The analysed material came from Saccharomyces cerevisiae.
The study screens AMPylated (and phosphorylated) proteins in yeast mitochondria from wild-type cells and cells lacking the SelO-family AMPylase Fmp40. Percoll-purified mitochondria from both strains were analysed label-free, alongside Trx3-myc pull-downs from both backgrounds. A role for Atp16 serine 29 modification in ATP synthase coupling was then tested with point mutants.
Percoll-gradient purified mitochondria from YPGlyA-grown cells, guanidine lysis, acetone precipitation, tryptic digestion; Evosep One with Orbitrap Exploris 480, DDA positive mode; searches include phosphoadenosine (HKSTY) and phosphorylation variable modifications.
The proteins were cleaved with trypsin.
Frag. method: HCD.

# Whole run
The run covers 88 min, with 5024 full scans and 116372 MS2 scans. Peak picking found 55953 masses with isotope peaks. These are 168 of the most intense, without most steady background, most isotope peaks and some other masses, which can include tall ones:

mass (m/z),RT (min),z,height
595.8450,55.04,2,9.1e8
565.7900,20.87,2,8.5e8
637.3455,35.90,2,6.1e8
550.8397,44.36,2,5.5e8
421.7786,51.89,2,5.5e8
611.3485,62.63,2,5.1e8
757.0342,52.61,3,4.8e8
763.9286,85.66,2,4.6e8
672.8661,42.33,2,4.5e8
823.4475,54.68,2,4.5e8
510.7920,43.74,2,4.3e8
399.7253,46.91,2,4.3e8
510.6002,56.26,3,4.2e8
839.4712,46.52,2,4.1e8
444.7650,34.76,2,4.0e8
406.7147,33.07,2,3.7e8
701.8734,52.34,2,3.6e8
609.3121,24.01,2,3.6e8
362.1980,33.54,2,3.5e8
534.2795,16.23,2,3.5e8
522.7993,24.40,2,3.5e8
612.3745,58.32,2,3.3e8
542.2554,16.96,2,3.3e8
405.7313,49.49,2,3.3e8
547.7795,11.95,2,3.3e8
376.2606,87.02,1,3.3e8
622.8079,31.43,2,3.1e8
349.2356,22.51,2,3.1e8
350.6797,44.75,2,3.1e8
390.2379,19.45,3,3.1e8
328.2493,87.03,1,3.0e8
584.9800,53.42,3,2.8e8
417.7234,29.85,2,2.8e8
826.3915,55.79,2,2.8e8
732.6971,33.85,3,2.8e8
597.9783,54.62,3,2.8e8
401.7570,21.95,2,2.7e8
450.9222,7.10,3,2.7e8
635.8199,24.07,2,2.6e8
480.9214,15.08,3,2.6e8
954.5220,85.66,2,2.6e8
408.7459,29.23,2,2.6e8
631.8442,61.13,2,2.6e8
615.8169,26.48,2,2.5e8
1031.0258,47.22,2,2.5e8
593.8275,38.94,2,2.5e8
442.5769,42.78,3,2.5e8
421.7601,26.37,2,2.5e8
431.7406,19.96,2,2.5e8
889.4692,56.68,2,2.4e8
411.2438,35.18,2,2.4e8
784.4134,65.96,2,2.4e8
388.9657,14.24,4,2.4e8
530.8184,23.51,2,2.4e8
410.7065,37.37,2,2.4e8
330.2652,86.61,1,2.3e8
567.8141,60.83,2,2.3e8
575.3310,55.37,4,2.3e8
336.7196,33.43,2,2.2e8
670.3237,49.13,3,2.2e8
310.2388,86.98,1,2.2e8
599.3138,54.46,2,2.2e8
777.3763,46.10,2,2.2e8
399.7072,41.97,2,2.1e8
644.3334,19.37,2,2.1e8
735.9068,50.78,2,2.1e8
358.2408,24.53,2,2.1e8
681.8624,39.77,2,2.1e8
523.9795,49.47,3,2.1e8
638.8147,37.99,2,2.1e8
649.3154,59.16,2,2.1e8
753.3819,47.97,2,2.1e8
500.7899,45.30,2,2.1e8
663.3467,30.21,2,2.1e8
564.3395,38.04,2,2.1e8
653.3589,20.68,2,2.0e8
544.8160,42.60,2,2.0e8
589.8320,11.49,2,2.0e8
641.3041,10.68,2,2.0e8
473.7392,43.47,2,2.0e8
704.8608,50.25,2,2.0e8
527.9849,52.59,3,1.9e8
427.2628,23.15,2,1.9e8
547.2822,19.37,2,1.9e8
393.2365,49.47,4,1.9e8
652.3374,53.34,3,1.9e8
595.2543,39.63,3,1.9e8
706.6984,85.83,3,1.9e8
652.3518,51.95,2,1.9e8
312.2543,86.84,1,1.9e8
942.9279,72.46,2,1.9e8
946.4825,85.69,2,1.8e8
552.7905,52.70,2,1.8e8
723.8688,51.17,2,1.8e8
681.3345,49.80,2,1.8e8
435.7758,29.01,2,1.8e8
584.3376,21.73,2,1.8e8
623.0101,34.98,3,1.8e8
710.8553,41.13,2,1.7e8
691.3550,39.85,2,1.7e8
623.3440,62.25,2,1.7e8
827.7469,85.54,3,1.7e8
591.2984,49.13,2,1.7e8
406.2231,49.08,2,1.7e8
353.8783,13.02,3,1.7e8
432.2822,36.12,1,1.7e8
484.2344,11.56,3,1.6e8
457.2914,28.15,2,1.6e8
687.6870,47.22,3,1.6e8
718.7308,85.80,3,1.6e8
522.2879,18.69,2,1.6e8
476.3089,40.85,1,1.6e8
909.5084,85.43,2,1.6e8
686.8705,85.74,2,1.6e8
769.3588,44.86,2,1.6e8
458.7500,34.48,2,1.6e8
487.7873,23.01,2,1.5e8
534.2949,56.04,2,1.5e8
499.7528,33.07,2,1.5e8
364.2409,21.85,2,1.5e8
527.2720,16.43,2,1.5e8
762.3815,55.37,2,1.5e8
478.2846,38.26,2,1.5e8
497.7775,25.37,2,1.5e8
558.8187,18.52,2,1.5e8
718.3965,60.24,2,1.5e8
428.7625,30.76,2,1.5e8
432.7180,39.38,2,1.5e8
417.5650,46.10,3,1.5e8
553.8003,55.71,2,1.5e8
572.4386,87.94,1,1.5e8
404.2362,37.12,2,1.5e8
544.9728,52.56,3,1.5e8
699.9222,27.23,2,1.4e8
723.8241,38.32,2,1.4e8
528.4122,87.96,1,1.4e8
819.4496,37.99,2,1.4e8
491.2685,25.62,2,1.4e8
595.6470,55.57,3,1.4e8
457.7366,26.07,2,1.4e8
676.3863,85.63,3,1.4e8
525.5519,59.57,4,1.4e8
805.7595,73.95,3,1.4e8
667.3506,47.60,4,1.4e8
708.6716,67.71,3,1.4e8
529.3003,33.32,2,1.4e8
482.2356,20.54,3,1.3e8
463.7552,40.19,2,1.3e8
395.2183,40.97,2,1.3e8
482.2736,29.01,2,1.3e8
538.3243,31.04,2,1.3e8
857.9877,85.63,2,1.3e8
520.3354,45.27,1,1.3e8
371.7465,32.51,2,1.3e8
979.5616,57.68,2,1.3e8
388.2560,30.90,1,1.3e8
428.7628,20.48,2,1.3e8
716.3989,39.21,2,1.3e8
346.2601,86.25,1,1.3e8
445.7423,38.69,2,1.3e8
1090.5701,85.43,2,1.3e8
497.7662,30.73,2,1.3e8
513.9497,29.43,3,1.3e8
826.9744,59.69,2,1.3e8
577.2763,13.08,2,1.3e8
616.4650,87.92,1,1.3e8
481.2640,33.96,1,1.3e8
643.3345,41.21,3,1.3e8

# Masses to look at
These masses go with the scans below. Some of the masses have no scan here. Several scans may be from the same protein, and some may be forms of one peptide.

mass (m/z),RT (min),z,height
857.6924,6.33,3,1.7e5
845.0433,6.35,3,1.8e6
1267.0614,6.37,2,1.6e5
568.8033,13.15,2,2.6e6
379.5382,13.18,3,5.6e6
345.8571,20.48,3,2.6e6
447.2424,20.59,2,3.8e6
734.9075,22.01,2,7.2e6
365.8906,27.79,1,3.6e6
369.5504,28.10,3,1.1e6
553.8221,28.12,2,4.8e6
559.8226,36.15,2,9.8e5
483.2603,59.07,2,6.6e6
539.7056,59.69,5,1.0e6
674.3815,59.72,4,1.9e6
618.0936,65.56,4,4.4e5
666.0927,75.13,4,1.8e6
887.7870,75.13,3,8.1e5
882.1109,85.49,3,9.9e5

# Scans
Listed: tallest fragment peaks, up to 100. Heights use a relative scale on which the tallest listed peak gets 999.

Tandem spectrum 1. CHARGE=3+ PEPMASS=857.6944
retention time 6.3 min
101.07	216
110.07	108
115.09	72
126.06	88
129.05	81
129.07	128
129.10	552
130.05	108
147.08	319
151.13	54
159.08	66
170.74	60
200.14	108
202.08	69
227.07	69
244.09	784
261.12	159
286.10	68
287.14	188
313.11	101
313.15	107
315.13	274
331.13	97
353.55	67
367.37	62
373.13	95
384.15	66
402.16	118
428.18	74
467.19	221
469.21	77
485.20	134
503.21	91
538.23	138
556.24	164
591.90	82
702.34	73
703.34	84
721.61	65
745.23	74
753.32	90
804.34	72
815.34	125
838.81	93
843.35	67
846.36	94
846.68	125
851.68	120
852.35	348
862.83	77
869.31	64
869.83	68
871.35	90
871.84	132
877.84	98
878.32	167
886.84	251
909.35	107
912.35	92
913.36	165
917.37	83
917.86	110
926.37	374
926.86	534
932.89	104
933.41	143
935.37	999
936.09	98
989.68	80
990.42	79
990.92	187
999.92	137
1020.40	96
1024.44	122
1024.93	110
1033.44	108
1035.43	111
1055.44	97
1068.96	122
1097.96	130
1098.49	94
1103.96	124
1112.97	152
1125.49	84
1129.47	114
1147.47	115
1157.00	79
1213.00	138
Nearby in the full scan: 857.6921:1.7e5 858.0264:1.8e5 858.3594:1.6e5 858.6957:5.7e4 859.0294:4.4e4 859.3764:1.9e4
Assignments: 147.08 y(1); 261.12 y(2); 129.07 b(2); 244.09 b(3); 315.13 b(4); 402.16 b(5); 503.21 b(6); 702.34 b(8); 932.89 b(20)++; 1033.44 b(22)++; 1068.96 b(23)++; 1213.00 b(26)++; 130.05 y(1)-NH3; 331.13 y(3)-NH3; 990.42 y(20)-H2O++; 384.15 b(5)-H2O; 485.20 b(6)-H2O; 556.24 b(7)-H2O; 1024.44 b(22)-H2O++; 1024.93 b(22)-NH3++; 1103.96 b(24)-NH3++; 1147.47 b(25)-NH3++; 101.07 a(2); 287.14 a(4); 990.92 y(20)-H2O++ isotope
Proposed sequence: AGDASTAKPPPNSTNSSGADNSASSNQ + a potassium ion in place of a proton (+37.956 Da) (site open), probability 40%

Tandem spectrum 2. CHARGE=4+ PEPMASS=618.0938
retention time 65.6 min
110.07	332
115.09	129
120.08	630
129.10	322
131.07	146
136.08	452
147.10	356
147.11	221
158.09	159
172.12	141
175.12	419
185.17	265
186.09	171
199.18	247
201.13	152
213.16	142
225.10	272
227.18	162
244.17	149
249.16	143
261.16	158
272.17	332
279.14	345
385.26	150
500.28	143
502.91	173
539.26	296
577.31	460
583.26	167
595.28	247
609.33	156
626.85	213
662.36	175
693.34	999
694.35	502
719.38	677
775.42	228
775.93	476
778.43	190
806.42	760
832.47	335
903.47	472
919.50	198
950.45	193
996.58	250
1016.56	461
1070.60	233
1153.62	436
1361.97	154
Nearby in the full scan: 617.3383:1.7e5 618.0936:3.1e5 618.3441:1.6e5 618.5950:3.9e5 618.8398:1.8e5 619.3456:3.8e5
Assignments: 175.12 y(1); 272.17 y(2); 385.26 y(3); 775.42 y(6); 903.47 y(7); 1016.56 y(8); 1153.62 y(9); 577.31 y(9)++; 626.85 y(10)++; 662.36 y(11)++; 719.38 y(12)++; 775.93 y(13)++; 832.47 y(14)++; 225.10 b(2); 539.26 b(6); 693.34 b(8); 806.42 b(9); 919.50 b(10); 609.33 b(13)++; 158.09 y(1)-NH3; 778.43 a(9); 186.09 internal NA; 199.18 internal IL-CO; 227.18 internal IL; 261.16 internal FI; 110.07 H immonium; 120.08 F immonium
Proposed sequence: SHLGGSPGILINAVHLQNEFIPR, probability 99%

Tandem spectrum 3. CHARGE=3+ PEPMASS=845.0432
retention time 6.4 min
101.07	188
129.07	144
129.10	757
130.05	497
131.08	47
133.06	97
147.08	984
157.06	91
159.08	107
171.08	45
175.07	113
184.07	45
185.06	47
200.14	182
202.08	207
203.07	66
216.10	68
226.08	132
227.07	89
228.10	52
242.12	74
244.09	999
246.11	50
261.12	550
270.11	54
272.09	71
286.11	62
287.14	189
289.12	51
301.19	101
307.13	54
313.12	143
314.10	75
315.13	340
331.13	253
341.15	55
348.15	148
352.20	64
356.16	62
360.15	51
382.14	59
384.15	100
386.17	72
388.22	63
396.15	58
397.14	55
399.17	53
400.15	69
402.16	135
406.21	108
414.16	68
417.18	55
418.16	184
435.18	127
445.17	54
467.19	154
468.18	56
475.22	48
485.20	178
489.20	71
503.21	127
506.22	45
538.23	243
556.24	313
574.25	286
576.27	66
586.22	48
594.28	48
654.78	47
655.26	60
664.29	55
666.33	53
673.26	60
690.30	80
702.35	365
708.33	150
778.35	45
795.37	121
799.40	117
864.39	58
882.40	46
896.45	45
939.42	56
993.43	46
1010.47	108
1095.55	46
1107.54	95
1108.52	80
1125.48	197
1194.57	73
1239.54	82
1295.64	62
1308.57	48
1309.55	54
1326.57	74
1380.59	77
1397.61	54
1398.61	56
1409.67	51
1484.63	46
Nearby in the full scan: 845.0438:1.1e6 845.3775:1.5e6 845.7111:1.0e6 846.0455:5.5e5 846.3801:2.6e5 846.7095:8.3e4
Assignments: 147.08 y(1); 261.12 y(2); 348.15 y(3); 435.18 y(4); 506.22 y(5); 129.07 b(2); 244.09 b(3); 315.13 b(4); 402.16 b(5); 503.21 b(6); 574.25 b(7); 702.35 b(8); 799.40 b(9); 896.45 b(10); 1107.54 b(12); 1194.57 b(13); 1295.64 b(14); 1409.67 b(15); 130.05 y(1)-NH3; 331.13 y(3)-NH3; 417.18 y(4)-H2O; 418.16 y(4)-NH3; 489.20 y(5)-NH3; 226.08 b(3)-H2O; 384.15 b(5)-H2O; 485.20 b(6)-H2O; 556.24 b(7)-H2O; 101.07 a(2); 216.10 a(3); 287.14 a(4); 475.22 a(6); 131.08 internal AS-CO; 157.06 internal SS-H2O; 159.08 internal AS; 175.07 internal SS; 184.07 internal NS-H2O; 200.14 internal AK; 202.08 internal NS; 228.10 internal SAS-H2O; 246.11 internal SAS; 289.12 internal NSS; 301.19 internal TAK; 360.15 internal NSAS; 388.22 internal STAK; 406.21 internal PPPN
Proposed sequence: AGDASTAKPPPNSTNSSGADNSASSNQ, probability 99%

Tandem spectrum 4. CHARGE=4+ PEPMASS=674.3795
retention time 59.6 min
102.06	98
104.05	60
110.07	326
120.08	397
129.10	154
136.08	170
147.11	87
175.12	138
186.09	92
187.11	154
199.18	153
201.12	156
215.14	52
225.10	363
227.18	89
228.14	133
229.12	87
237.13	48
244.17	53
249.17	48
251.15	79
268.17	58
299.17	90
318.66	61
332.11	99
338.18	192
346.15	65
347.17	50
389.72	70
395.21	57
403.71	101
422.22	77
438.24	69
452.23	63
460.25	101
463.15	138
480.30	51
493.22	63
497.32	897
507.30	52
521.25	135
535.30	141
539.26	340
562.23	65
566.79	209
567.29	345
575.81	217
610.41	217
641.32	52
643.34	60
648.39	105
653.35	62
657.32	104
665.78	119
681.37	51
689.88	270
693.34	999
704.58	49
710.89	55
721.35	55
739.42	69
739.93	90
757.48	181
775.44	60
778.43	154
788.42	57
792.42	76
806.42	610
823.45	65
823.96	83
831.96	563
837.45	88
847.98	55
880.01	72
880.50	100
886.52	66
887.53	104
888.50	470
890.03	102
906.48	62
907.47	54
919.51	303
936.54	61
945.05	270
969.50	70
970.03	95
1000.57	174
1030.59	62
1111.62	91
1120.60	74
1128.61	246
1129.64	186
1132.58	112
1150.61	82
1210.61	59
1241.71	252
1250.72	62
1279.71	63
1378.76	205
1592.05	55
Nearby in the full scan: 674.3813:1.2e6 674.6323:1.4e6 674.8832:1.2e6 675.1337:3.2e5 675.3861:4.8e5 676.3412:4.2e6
Compared with scan 2, this peptide measures about 225.14 Da heavier. Shared peaks include that scan's b(2), b(6), b(8), b(9) and b(10). Shifted by that mass: scan 2's y(2) to 497.32 (y(4) here), y(3) to 610.41 (y(5) here), y(6) to 1000.57 (y(8) here), y(7) to 1128.61 (y(9) here), y(8) to 1241.71 (y(10) here).
Assignments: 147.11 y(1); 244.17 y(2); 497.32 y(4); 249.17 y(4)++; 610.41 y(5); 757.48 y(6); 886.52 y(7); 1000.57 y(8); 1128.61 y(9); 1241.71 y(10); 1378.76 y(11); 689.88 y(11)++; 739.42 y(12)++; 831.96 y(14)++; 888.50 y(15)++; 945.05 y(16)++; 225.10 b(2); 338.18 b(3); 395.21 b(4); 452.23 b(5); 539.26 b(6); 318.66 b(7)++; 693.34 b(8); 347.17 b(8)++; 806.42 b(9); 403.71 b(9)++; 919.51 b(10); 460.25 b(10)++; 847.98 b(17)++; 969.50 b(19)++; 129.10 y(1)-H2O; 480.30 y(4)-NH3; 1111.62 y(9)-NH3; 681.37 y(11)-NH3++; 823.45 y(14)-NH3++; 880.01 y(15)-NH3++; 936.54 y(16)-NH3++; 521.25 b(6)-H2O; 788.42 b(9)-H2O; 775.44 b(16)-NH3++; 186.09 internal NA; 199.18 internal IL-CO; 227.18 internal IL; 228.14 internal IN; 237.13 internal VH; 251.15 internal HL; 268.17 internal PGI; 299.17 internal INA; 422.22 internal NAVH; 102.06 E immonium; 110.07 H immonium; 120.08 F immonium; 880.50 y(15)-NH3++ isotope
Proposed sequence: SHLGGSPGILINAVHLQNEFIPRPK, probability 99%

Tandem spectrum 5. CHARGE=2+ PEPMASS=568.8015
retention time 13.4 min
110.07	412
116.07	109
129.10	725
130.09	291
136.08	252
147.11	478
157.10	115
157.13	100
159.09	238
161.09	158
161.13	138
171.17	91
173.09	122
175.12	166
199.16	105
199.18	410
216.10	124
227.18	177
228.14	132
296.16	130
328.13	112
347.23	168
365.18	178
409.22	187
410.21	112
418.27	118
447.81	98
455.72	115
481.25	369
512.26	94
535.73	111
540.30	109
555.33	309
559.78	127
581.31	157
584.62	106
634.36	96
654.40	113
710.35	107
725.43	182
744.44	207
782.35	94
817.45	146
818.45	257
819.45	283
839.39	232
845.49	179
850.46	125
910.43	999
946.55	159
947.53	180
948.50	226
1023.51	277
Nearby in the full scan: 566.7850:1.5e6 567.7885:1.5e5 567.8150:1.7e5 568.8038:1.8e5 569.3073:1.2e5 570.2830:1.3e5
Assignments: 147.11 y(1); 581.31 y(4); 710.35 y(5); 839.39 y(6); 910.43 y(7); 455.72 y(7)++; 1023.51 y(8); 512.26 y(8)++; 227.18 b(2); 129.10 y(1)-H2O; 130.09 y(1)-NH3; 199.18 a(2); 136.08 Y immonium
Proposed sequence: ILAEEYRDK, probability 99%

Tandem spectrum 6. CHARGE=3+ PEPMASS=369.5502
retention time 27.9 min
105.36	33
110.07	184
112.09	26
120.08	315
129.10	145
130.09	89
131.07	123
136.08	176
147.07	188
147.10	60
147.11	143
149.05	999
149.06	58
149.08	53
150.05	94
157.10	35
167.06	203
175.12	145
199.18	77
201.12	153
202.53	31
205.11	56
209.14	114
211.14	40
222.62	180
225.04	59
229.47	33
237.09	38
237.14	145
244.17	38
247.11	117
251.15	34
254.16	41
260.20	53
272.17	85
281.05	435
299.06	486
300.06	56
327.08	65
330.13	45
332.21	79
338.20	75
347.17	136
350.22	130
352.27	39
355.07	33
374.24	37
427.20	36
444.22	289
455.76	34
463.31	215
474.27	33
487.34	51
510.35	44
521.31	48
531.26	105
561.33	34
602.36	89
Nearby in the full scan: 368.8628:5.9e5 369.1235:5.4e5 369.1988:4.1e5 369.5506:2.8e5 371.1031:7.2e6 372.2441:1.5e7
Assignments: 175.12 y(1); 347.17 y(3); 444.22 y(4); 222.62 y(4)++; 531.26 y(5); 237.14 b(2); 350.22 b(3); 463.31 b(4); 332.21 b(6)++; 427.20 y(4)-NH3; 209.14 a(2); 110.07 H immonium; 112.09 R-NH3 immonium
Proposed sequence: HVLLLSPGDR, probability 99%

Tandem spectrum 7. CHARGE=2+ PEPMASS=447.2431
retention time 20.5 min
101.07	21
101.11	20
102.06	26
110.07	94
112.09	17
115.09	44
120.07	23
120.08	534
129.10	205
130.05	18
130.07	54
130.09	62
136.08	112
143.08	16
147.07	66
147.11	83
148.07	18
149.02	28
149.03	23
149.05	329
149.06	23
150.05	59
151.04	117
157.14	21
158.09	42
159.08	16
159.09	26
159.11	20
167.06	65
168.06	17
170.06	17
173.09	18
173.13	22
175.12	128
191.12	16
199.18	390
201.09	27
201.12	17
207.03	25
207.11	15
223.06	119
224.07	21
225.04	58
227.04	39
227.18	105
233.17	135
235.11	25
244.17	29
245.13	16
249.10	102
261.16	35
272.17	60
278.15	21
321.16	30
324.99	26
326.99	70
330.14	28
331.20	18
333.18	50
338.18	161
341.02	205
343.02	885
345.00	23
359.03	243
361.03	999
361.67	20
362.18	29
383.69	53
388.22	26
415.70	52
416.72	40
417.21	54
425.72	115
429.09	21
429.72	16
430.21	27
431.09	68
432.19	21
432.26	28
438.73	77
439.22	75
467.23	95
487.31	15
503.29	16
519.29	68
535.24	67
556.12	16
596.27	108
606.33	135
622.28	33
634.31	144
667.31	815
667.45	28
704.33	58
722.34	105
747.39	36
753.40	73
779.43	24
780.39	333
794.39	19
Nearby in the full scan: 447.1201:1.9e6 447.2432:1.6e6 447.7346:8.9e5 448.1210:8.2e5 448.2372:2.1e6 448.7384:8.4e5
Relative to scan 5, the neutral mass is about 243.12 Da lighter. Shared peaks include scan 5's b(2). Shifted by that mass: that scan's y(5) to 467.23 (y(3) here), y(6) to 596.27 (y(4) here), y(7) to 667.31 (y(5) here), y(8) to 780.39 (y(6) here).
Assignments: 175.12 y(1); 338.18 y(2); 467.23 y(3); 596.27 y(4); 667.31 y(5); 780.39 y(6); 227.18 b(2); 158.09 y(1)-NH3; 321.16 y(2)-NH3; 199.18 a(2); 438.73 precursor-NH3++; 102.06 E immonium; 112.09 R-NH3 immonium; 136.08 Y immonium
Proposed sequence: ILAEEYR, probability 99%

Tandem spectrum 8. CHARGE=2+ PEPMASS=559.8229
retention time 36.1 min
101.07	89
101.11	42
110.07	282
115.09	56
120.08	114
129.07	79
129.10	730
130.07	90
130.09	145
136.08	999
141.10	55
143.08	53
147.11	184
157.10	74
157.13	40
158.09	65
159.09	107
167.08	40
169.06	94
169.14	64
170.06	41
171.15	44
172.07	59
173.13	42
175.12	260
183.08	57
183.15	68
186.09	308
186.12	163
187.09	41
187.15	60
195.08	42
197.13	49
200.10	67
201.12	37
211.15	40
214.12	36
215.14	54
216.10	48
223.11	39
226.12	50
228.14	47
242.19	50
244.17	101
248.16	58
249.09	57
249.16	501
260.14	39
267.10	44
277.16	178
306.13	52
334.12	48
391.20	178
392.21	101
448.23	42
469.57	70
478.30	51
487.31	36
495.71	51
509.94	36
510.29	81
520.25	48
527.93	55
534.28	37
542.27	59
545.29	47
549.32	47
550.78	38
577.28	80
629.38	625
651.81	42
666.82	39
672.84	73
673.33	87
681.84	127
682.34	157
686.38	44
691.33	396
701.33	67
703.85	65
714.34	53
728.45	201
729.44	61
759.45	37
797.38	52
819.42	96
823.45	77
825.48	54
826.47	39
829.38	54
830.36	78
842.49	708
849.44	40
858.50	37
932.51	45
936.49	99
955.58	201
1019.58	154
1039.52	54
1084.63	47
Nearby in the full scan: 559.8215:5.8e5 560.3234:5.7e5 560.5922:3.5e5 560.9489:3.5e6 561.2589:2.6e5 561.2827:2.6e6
Assignments: 175.12 y(1); 487.31 y(4); 629.38 y(6); 728.45 y(7); 842.49 y(8); 955.58 y(9); 478.30 y(9)++; 277.16 b(2); 391.20 b(3); 158.09 y(1)-NH3; 249.16 a(2); 101.07 Q immonium; 136.08 Y immonium
Proposed sequence: YLNVAAQAIR, probability 99%

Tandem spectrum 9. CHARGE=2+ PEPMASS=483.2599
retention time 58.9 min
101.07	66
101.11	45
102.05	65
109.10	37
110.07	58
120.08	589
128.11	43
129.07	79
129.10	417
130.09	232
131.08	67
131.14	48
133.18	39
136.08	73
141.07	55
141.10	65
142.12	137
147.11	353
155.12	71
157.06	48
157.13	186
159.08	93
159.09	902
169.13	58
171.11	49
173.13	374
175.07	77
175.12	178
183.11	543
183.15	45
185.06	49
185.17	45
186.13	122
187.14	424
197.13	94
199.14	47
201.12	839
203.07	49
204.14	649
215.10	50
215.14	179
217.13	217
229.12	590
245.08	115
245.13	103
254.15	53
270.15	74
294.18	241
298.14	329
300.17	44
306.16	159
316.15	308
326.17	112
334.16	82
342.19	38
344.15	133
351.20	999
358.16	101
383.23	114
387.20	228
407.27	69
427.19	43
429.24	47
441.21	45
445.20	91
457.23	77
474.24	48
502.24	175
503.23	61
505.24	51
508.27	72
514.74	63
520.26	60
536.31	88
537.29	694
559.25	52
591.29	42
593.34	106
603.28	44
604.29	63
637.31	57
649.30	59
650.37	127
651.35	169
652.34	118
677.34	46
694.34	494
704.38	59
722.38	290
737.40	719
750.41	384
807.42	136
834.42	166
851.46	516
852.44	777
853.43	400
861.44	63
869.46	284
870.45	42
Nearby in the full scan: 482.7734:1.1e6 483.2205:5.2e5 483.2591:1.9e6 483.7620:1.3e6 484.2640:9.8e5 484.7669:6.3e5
Assignments: 147.11 y(1); 204.14 y(2); 351.20 y(3); 537.29 y(4); 650.37 y(5); 737.40 y(6); 852.44 y(7); 229.12 b(2); 316.15 b(3); 429.24 b(4); 129.10 y(1)-H2O; 130.09 y(1)-NH3; 186.13 y(2)-H2O; 520.26 y(4)-NH3; 834.42 y(7)-H2O; 298.14 b(3)-H2O; 201.12 a(2); 175.07 internal DS-CO; 185.06 internal DS-H2O; 203.07 internal DS; 300.17 internal LW; 306.16 internal WF-CO; 334.16 internal WF; 387.20 internal SLW; 502.24 internal DSLW; 101.11 K immonium; 120.08 F immonium; 159.09 W immonium
Proposed sequence: LDSLWFGK, probability 99%

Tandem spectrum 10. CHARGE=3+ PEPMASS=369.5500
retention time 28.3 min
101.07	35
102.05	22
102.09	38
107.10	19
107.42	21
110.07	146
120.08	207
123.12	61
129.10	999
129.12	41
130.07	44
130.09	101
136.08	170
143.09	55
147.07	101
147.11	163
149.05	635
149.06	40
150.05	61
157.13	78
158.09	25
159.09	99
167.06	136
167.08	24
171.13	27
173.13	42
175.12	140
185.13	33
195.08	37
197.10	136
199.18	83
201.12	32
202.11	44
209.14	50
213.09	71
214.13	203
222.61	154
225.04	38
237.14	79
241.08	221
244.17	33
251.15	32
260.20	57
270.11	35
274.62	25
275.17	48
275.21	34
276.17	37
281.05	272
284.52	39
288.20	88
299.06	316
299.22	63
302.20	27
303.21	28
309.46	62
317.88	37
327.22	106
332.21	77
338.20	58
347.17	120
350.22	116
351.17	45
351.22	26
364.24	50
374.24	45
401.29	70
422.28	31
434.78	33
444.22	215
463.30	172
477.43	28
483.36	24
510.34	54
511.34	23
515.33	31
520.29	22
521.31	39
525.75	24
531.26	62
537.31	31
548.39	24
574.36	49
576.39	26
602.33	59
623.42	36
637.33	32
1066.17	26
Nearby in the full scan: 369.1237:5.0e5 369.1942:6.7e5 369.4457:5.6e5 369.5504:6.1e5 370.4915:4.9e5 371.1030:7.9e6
Same precursor as scan 6 and at about the same time. Shared peaks include scan 6's b(3), b(4), b(6)++, y(1), y(3), y(4), y(4)++ and y(5).
Assignments: 175.12 y(1); 347.17 y(3); 444.22 y(4); 222.61 y(4)++; 531.26 y(5); 237.14 b(2); 350.22 b(3); 463.30 b(4); 576.39 b(5); 332.21 b(6)++; 158.09 y(1)-NH3; 209.14 a(2); 110.07 H immonium; 129.12 R immonium
Proposed sequence: HVLLLSPGDR, probability 99%

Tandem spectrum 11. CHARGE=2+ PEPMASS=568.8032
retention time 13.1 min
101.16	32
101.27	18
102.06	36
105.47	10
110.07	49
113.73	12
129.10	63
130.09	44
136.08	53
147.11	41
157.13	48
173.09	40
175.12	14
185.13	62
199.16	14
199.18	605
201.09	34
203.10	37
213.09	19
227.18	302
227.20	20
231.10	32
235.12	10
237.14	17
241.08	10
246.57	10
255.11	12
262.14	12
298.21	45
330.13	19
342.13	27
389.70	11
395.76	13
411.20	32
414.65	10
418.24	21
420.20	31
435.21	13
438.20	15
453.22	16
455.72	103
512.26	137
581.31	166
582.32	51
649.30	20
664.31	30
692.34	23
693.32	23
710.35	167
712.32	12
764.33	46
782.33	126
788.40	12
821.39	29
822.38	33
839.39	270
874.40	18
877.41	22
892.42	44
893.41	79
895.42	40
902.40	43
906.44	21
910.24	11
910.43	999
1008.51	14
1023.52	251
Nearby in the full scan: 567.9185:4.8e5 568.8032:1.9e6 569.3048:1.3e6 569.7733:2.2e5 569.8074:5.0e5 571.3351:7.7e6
Same precursor as scan 5 and at about the same time. The peaks in common include scan 5's y(1), y(4), y(5), y(6), y(7), y(7)++, y(8) and y(8)++.
Assignments: 147.11 y(1); 262.14 y(2); 418.24 y(3); 581.31 y(4); 710.35 y(5); 839.39 y(6); 420.20 y(6)++; 910.43 y(7); 455.72 y(7)++; 1023.52 y(8); 512.26 y(8)++; 227.18 b(2); 298.21 b(3); 129.10 y(1)-H2O; 130.09 y(1)-NH3; 692.34 y(5)-H2O; 693.32 y(5)-NH3; 821.39 y(6)-H2O; 411.20 y(6)-H2O++; 892.42 y(7)-H2O; 893.41 y(7)-NH3; 199.18 a(2); 157.13 internal LA-CO; 173.09 internal AE-CO; 185.13 internal LA; 201.09 internal AE; 330.13 internal AEE; 102.06 E immonium; 136.08 Y immonium
Proposed sequence: ILAEEYRDK, probability 99%

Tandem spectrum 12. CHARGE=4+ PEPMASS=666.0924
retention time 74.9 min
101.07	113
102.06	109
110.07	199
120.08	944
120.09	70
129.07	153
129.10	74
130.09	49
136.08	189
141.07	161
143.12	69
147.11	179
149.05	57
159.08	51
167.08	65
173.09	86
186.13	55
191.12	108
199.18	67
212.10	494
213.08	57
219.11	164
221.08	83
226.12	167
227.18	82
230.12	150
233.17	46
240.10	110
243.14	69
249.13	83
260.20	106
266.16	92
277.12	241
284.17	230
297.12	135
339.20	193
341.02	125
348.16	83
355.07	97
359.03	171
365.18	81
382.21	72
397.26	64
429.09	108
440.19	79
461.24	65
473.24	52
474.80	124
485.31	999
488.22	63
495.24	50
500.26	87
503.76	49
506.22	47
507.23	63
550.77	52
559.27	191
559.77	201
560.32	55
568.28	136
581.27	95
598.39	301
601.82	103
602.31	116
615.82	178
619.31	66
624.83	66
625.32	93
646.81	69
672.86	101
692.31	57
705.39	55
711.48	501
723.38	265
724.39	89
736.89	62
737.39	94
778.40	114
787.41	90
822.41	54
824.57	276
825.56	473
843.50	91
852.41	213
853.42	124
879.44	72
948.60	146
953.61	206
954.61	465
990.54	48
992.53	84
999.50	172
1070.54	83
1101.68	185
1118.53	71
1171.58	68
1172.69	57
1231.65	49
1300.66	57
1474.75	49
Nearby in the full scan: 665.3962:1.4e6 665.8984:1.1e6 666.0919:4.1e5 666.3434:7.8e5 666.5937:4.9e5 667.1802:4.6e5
Assignments: 147.11 y(1); 284.17 y(2); 397.26 y(3); 560.32 y(4); 723.38 y(5); 999.50 y(7); 500.26 y(7)++; 1070.54 y(8); 1171.58 y(9); 1300.66 y(10); 568.28 b(10)++; 624.83 b(11)++; 129.10 y(1)-H2O; 130.09 y(1)-NH3; 240.10 b(2)-NH3; 297.12 b(3)-NH3; 737.39 b(7)-H2O; 495.24 b(9)-H2O++; 1118.53 b(10)-NH3; 559.27 b(10)-H2O++; 559.77 b(10)-NH3++; 615.82 b(11)-H2O++; 672.86 b(12)-NH3++; 736.89 b(13)-H2O++; 787.41 b(14)-H2O++; 101.07 a(1); 348.16 internal AFE; 102.06 E immonium; 110.07 H immonium; 120.08 F immonium; 136.08 Y immonium
Proposed sequence: QQGLQLSHDQIIETAFEYYIHK, probability 90%

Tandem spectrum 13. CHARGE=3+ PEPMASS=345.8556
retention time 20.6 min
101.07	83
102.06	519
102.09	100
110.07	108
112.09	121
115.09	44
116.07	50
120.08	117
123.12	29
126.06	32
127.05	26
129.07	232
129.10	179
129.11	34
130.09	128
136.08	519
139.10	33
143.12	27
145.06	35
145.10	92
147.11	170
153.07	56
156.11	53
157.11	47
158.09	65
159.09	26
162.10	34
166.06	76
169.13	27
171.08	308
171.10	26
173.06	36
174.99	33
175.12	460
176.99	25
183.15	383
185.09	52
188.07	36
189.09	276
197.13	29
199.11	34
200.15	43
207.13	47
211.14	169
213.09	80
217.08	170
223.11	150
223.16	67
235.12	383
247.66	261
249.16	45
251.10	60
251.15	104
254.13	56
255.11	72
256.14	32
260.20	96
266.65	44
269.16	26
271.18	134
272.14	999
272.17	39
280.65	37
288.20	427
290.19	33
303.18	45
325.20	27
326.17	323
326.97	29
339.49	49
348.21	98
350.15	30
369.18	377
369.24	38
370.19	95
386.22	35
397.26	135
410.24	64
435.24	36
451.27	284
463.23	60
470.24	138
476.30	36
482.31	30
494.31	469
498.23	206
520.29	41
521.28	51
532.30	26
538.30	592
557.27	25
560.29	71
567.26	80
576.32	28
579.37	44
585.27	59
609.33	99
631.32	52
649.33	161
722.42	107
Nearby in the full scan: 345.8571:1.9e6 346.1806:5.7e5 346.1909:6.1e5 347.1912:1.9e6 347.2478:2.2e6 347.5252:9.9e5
Assignments: 147.11 y(1); 260.20 y(2); 397.26 y(3); 494.31 y(4); 247.66 y(4)++; 609.33 y(5); 722.42 y(6); 410.24 y(7)++; 217.08 b(2); 129.10 y(1)-H2O; 130.09 y(1)-NH3; 476.30 y(4)-H2O; 189.09 a(2); 110.07 H immonium
Proposed sequence: TDPLDPHIK, probability 99%

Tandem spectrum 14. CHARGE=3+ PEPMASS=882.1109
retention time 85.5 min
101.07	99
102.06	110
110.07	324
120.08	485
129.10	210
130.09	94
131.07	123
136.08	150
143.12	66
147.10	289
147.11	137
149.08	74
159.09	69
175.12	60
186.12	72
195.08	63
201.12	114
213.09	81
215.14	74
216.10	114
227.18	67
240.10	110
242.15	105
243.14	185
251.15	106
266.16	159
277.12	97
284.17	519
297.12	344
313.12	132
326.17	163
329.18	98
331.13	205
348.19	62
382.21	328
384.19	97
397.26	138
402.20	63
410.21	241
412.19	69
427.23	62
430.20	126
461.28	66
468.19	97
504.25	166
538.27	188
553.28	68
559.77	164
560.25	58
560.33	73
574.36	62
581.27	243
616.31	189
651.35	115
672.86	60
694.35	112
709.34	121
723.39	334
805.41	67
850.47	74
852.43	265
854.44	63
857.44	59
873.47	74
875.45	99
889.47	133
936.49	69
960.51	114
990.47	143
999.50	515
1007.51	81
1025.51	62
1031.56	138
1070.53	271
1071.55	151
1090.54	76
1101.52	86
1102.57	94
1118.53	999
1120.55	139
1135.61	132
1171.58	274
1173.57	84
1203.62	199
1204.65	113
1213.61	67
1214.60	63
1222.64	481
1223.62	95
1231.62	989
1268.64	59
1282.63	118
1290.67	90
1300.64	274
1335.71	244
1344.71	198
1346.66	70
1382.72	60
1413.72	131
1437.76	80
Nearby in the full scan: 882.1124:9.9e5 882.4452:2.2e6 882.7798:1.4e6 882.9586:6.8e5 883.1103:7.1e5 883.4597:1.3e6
Compared with scan 12, the neutral mass is about 17.03 Da lighter. The peaks in common include scan 12's y(2), y(3), y(4), y(5), y(7), y(8), y(9) and y(10). Shifted by that mass, divided by the ion's charge: that scan's b(10)++ to 559.77, b(11)++ to 616.31.
Assignments: 147.11 y(1); 284.17 y(2); 397.26 y(3); 560.33 y(4); 723.39 y(5); 852.43 y(6); 999.50 y(7); 1070.53 y(8); 1171.58 y(9); 1300.64 y(10); 1413.72 y(11); 240.10 b(2); 297.12 b(3); 410.21 b(4); 538.27 b(5); 651.35 b(6); 875.45 b(8); 990.47 b(9); 1118.53 b(10); 559.77 b(10)++; 1231.62 b(11); 616.31 b(11)++; 1344.71 b(12); 672.86 b(12)++; 129.10 y(1)-H2O; 130.09 y(1)-NH3; 266.16 y(2)-H2O; 1282.63 y(10)-H2O; 857.44 b(8)-H2O; 1101.52 b(10)-NH3; 1213.61 b(11)-H2O; 1214.60 b(11)-NH3; 382.21 a(4); 1090.54 a(10); 1203.62 a(11); 201.12 internal LS; 215.14 internal IE-CO; 227.18 internal II; 242.15 internal LQ; 243.14 internal IE; 251.15 internal IH; 277.12 internal FE; 329.18 internal QLS; 427.23 internal QGLQ; 468.19 internal SHDQ; 101.07 Q immonium; 102.06 E immonium; 110.07 H immonium; 120.08 F immonium; 136.08 Y immonium
Proposed sequence: [Gln->pyro-Glu]-QQGLQLSHDQIIETAFEYYIHK, probability 99%

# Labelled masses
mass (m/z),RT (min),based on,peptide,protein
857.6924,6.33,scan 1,AGDASTAKPPPNSTNSSGADNSASSNQ with a potassium ion in place of a proton (+37.956 Da); the site is not settled (only a guess),"PAM16, if the peptide is right"
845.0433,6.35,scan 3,AGDASTAKPPPNSTNSSGADNSASSNQ,PAM16
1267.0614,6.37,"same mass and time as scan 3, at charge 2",AGDASTAKPPPNSTNSSGADNSASSNQ,PAM16
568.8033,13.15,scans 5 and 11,ILAEEYRDK,COQ1
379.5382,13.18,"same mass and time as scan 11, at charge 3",ILAEEYRDK,COQ1
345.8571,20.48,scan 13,TDPLDPHIK,AIM32
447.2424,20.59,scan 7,ILAEEYR,COQ1
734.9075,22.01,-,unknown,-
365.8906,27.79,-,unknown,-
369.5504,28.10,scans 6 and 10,HVLLLSPGDR,AIM32
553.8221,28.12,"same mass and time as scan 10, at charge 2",HVLLLSPGDR,AIM32
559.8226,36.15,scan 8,YLNVAAQAIR,ATP15
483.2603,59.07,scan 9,LDSLWFGK,AIM32
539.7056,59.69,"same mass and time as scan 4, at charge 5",SHLGGSPGILINAVHLQNEFIPRPK,AIM32
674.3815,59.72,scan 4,SHLGGSPGILINAVHLQNEFIPRPK,AIM32
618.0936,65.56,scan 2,SHLGGSPGILINAVHLQNEFIPR,AIM32
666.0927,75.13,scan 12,QQGLQLSHDQIIETAFEYYIHK,COQ1
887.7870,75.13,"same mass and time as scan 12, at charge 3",QQGLQLSHDQIIETAFEYYIHK,COQ1
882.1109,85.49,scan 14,[Gln->pyro-Glu]-QQGLQLSHDQIIETAFEYYIHK,COQ1

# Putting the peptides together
- Scans 2, 4, 6, 9, 10 and 13: 5 peptides of Altered inheritance of mitochondria protein 32 (AIM32, Q04689). These scans cover residues 51-59, 70-79, 108-132 and 274-281 of its 311 residues.
- Scans 5, 7, 11, 12 and 14: 3 peptides of Hexaprenyl pyrophosphate synthase, mitochondrial (COQ1, P18900). These scans cover residues 298-319 and 435-443 of its 473 residues.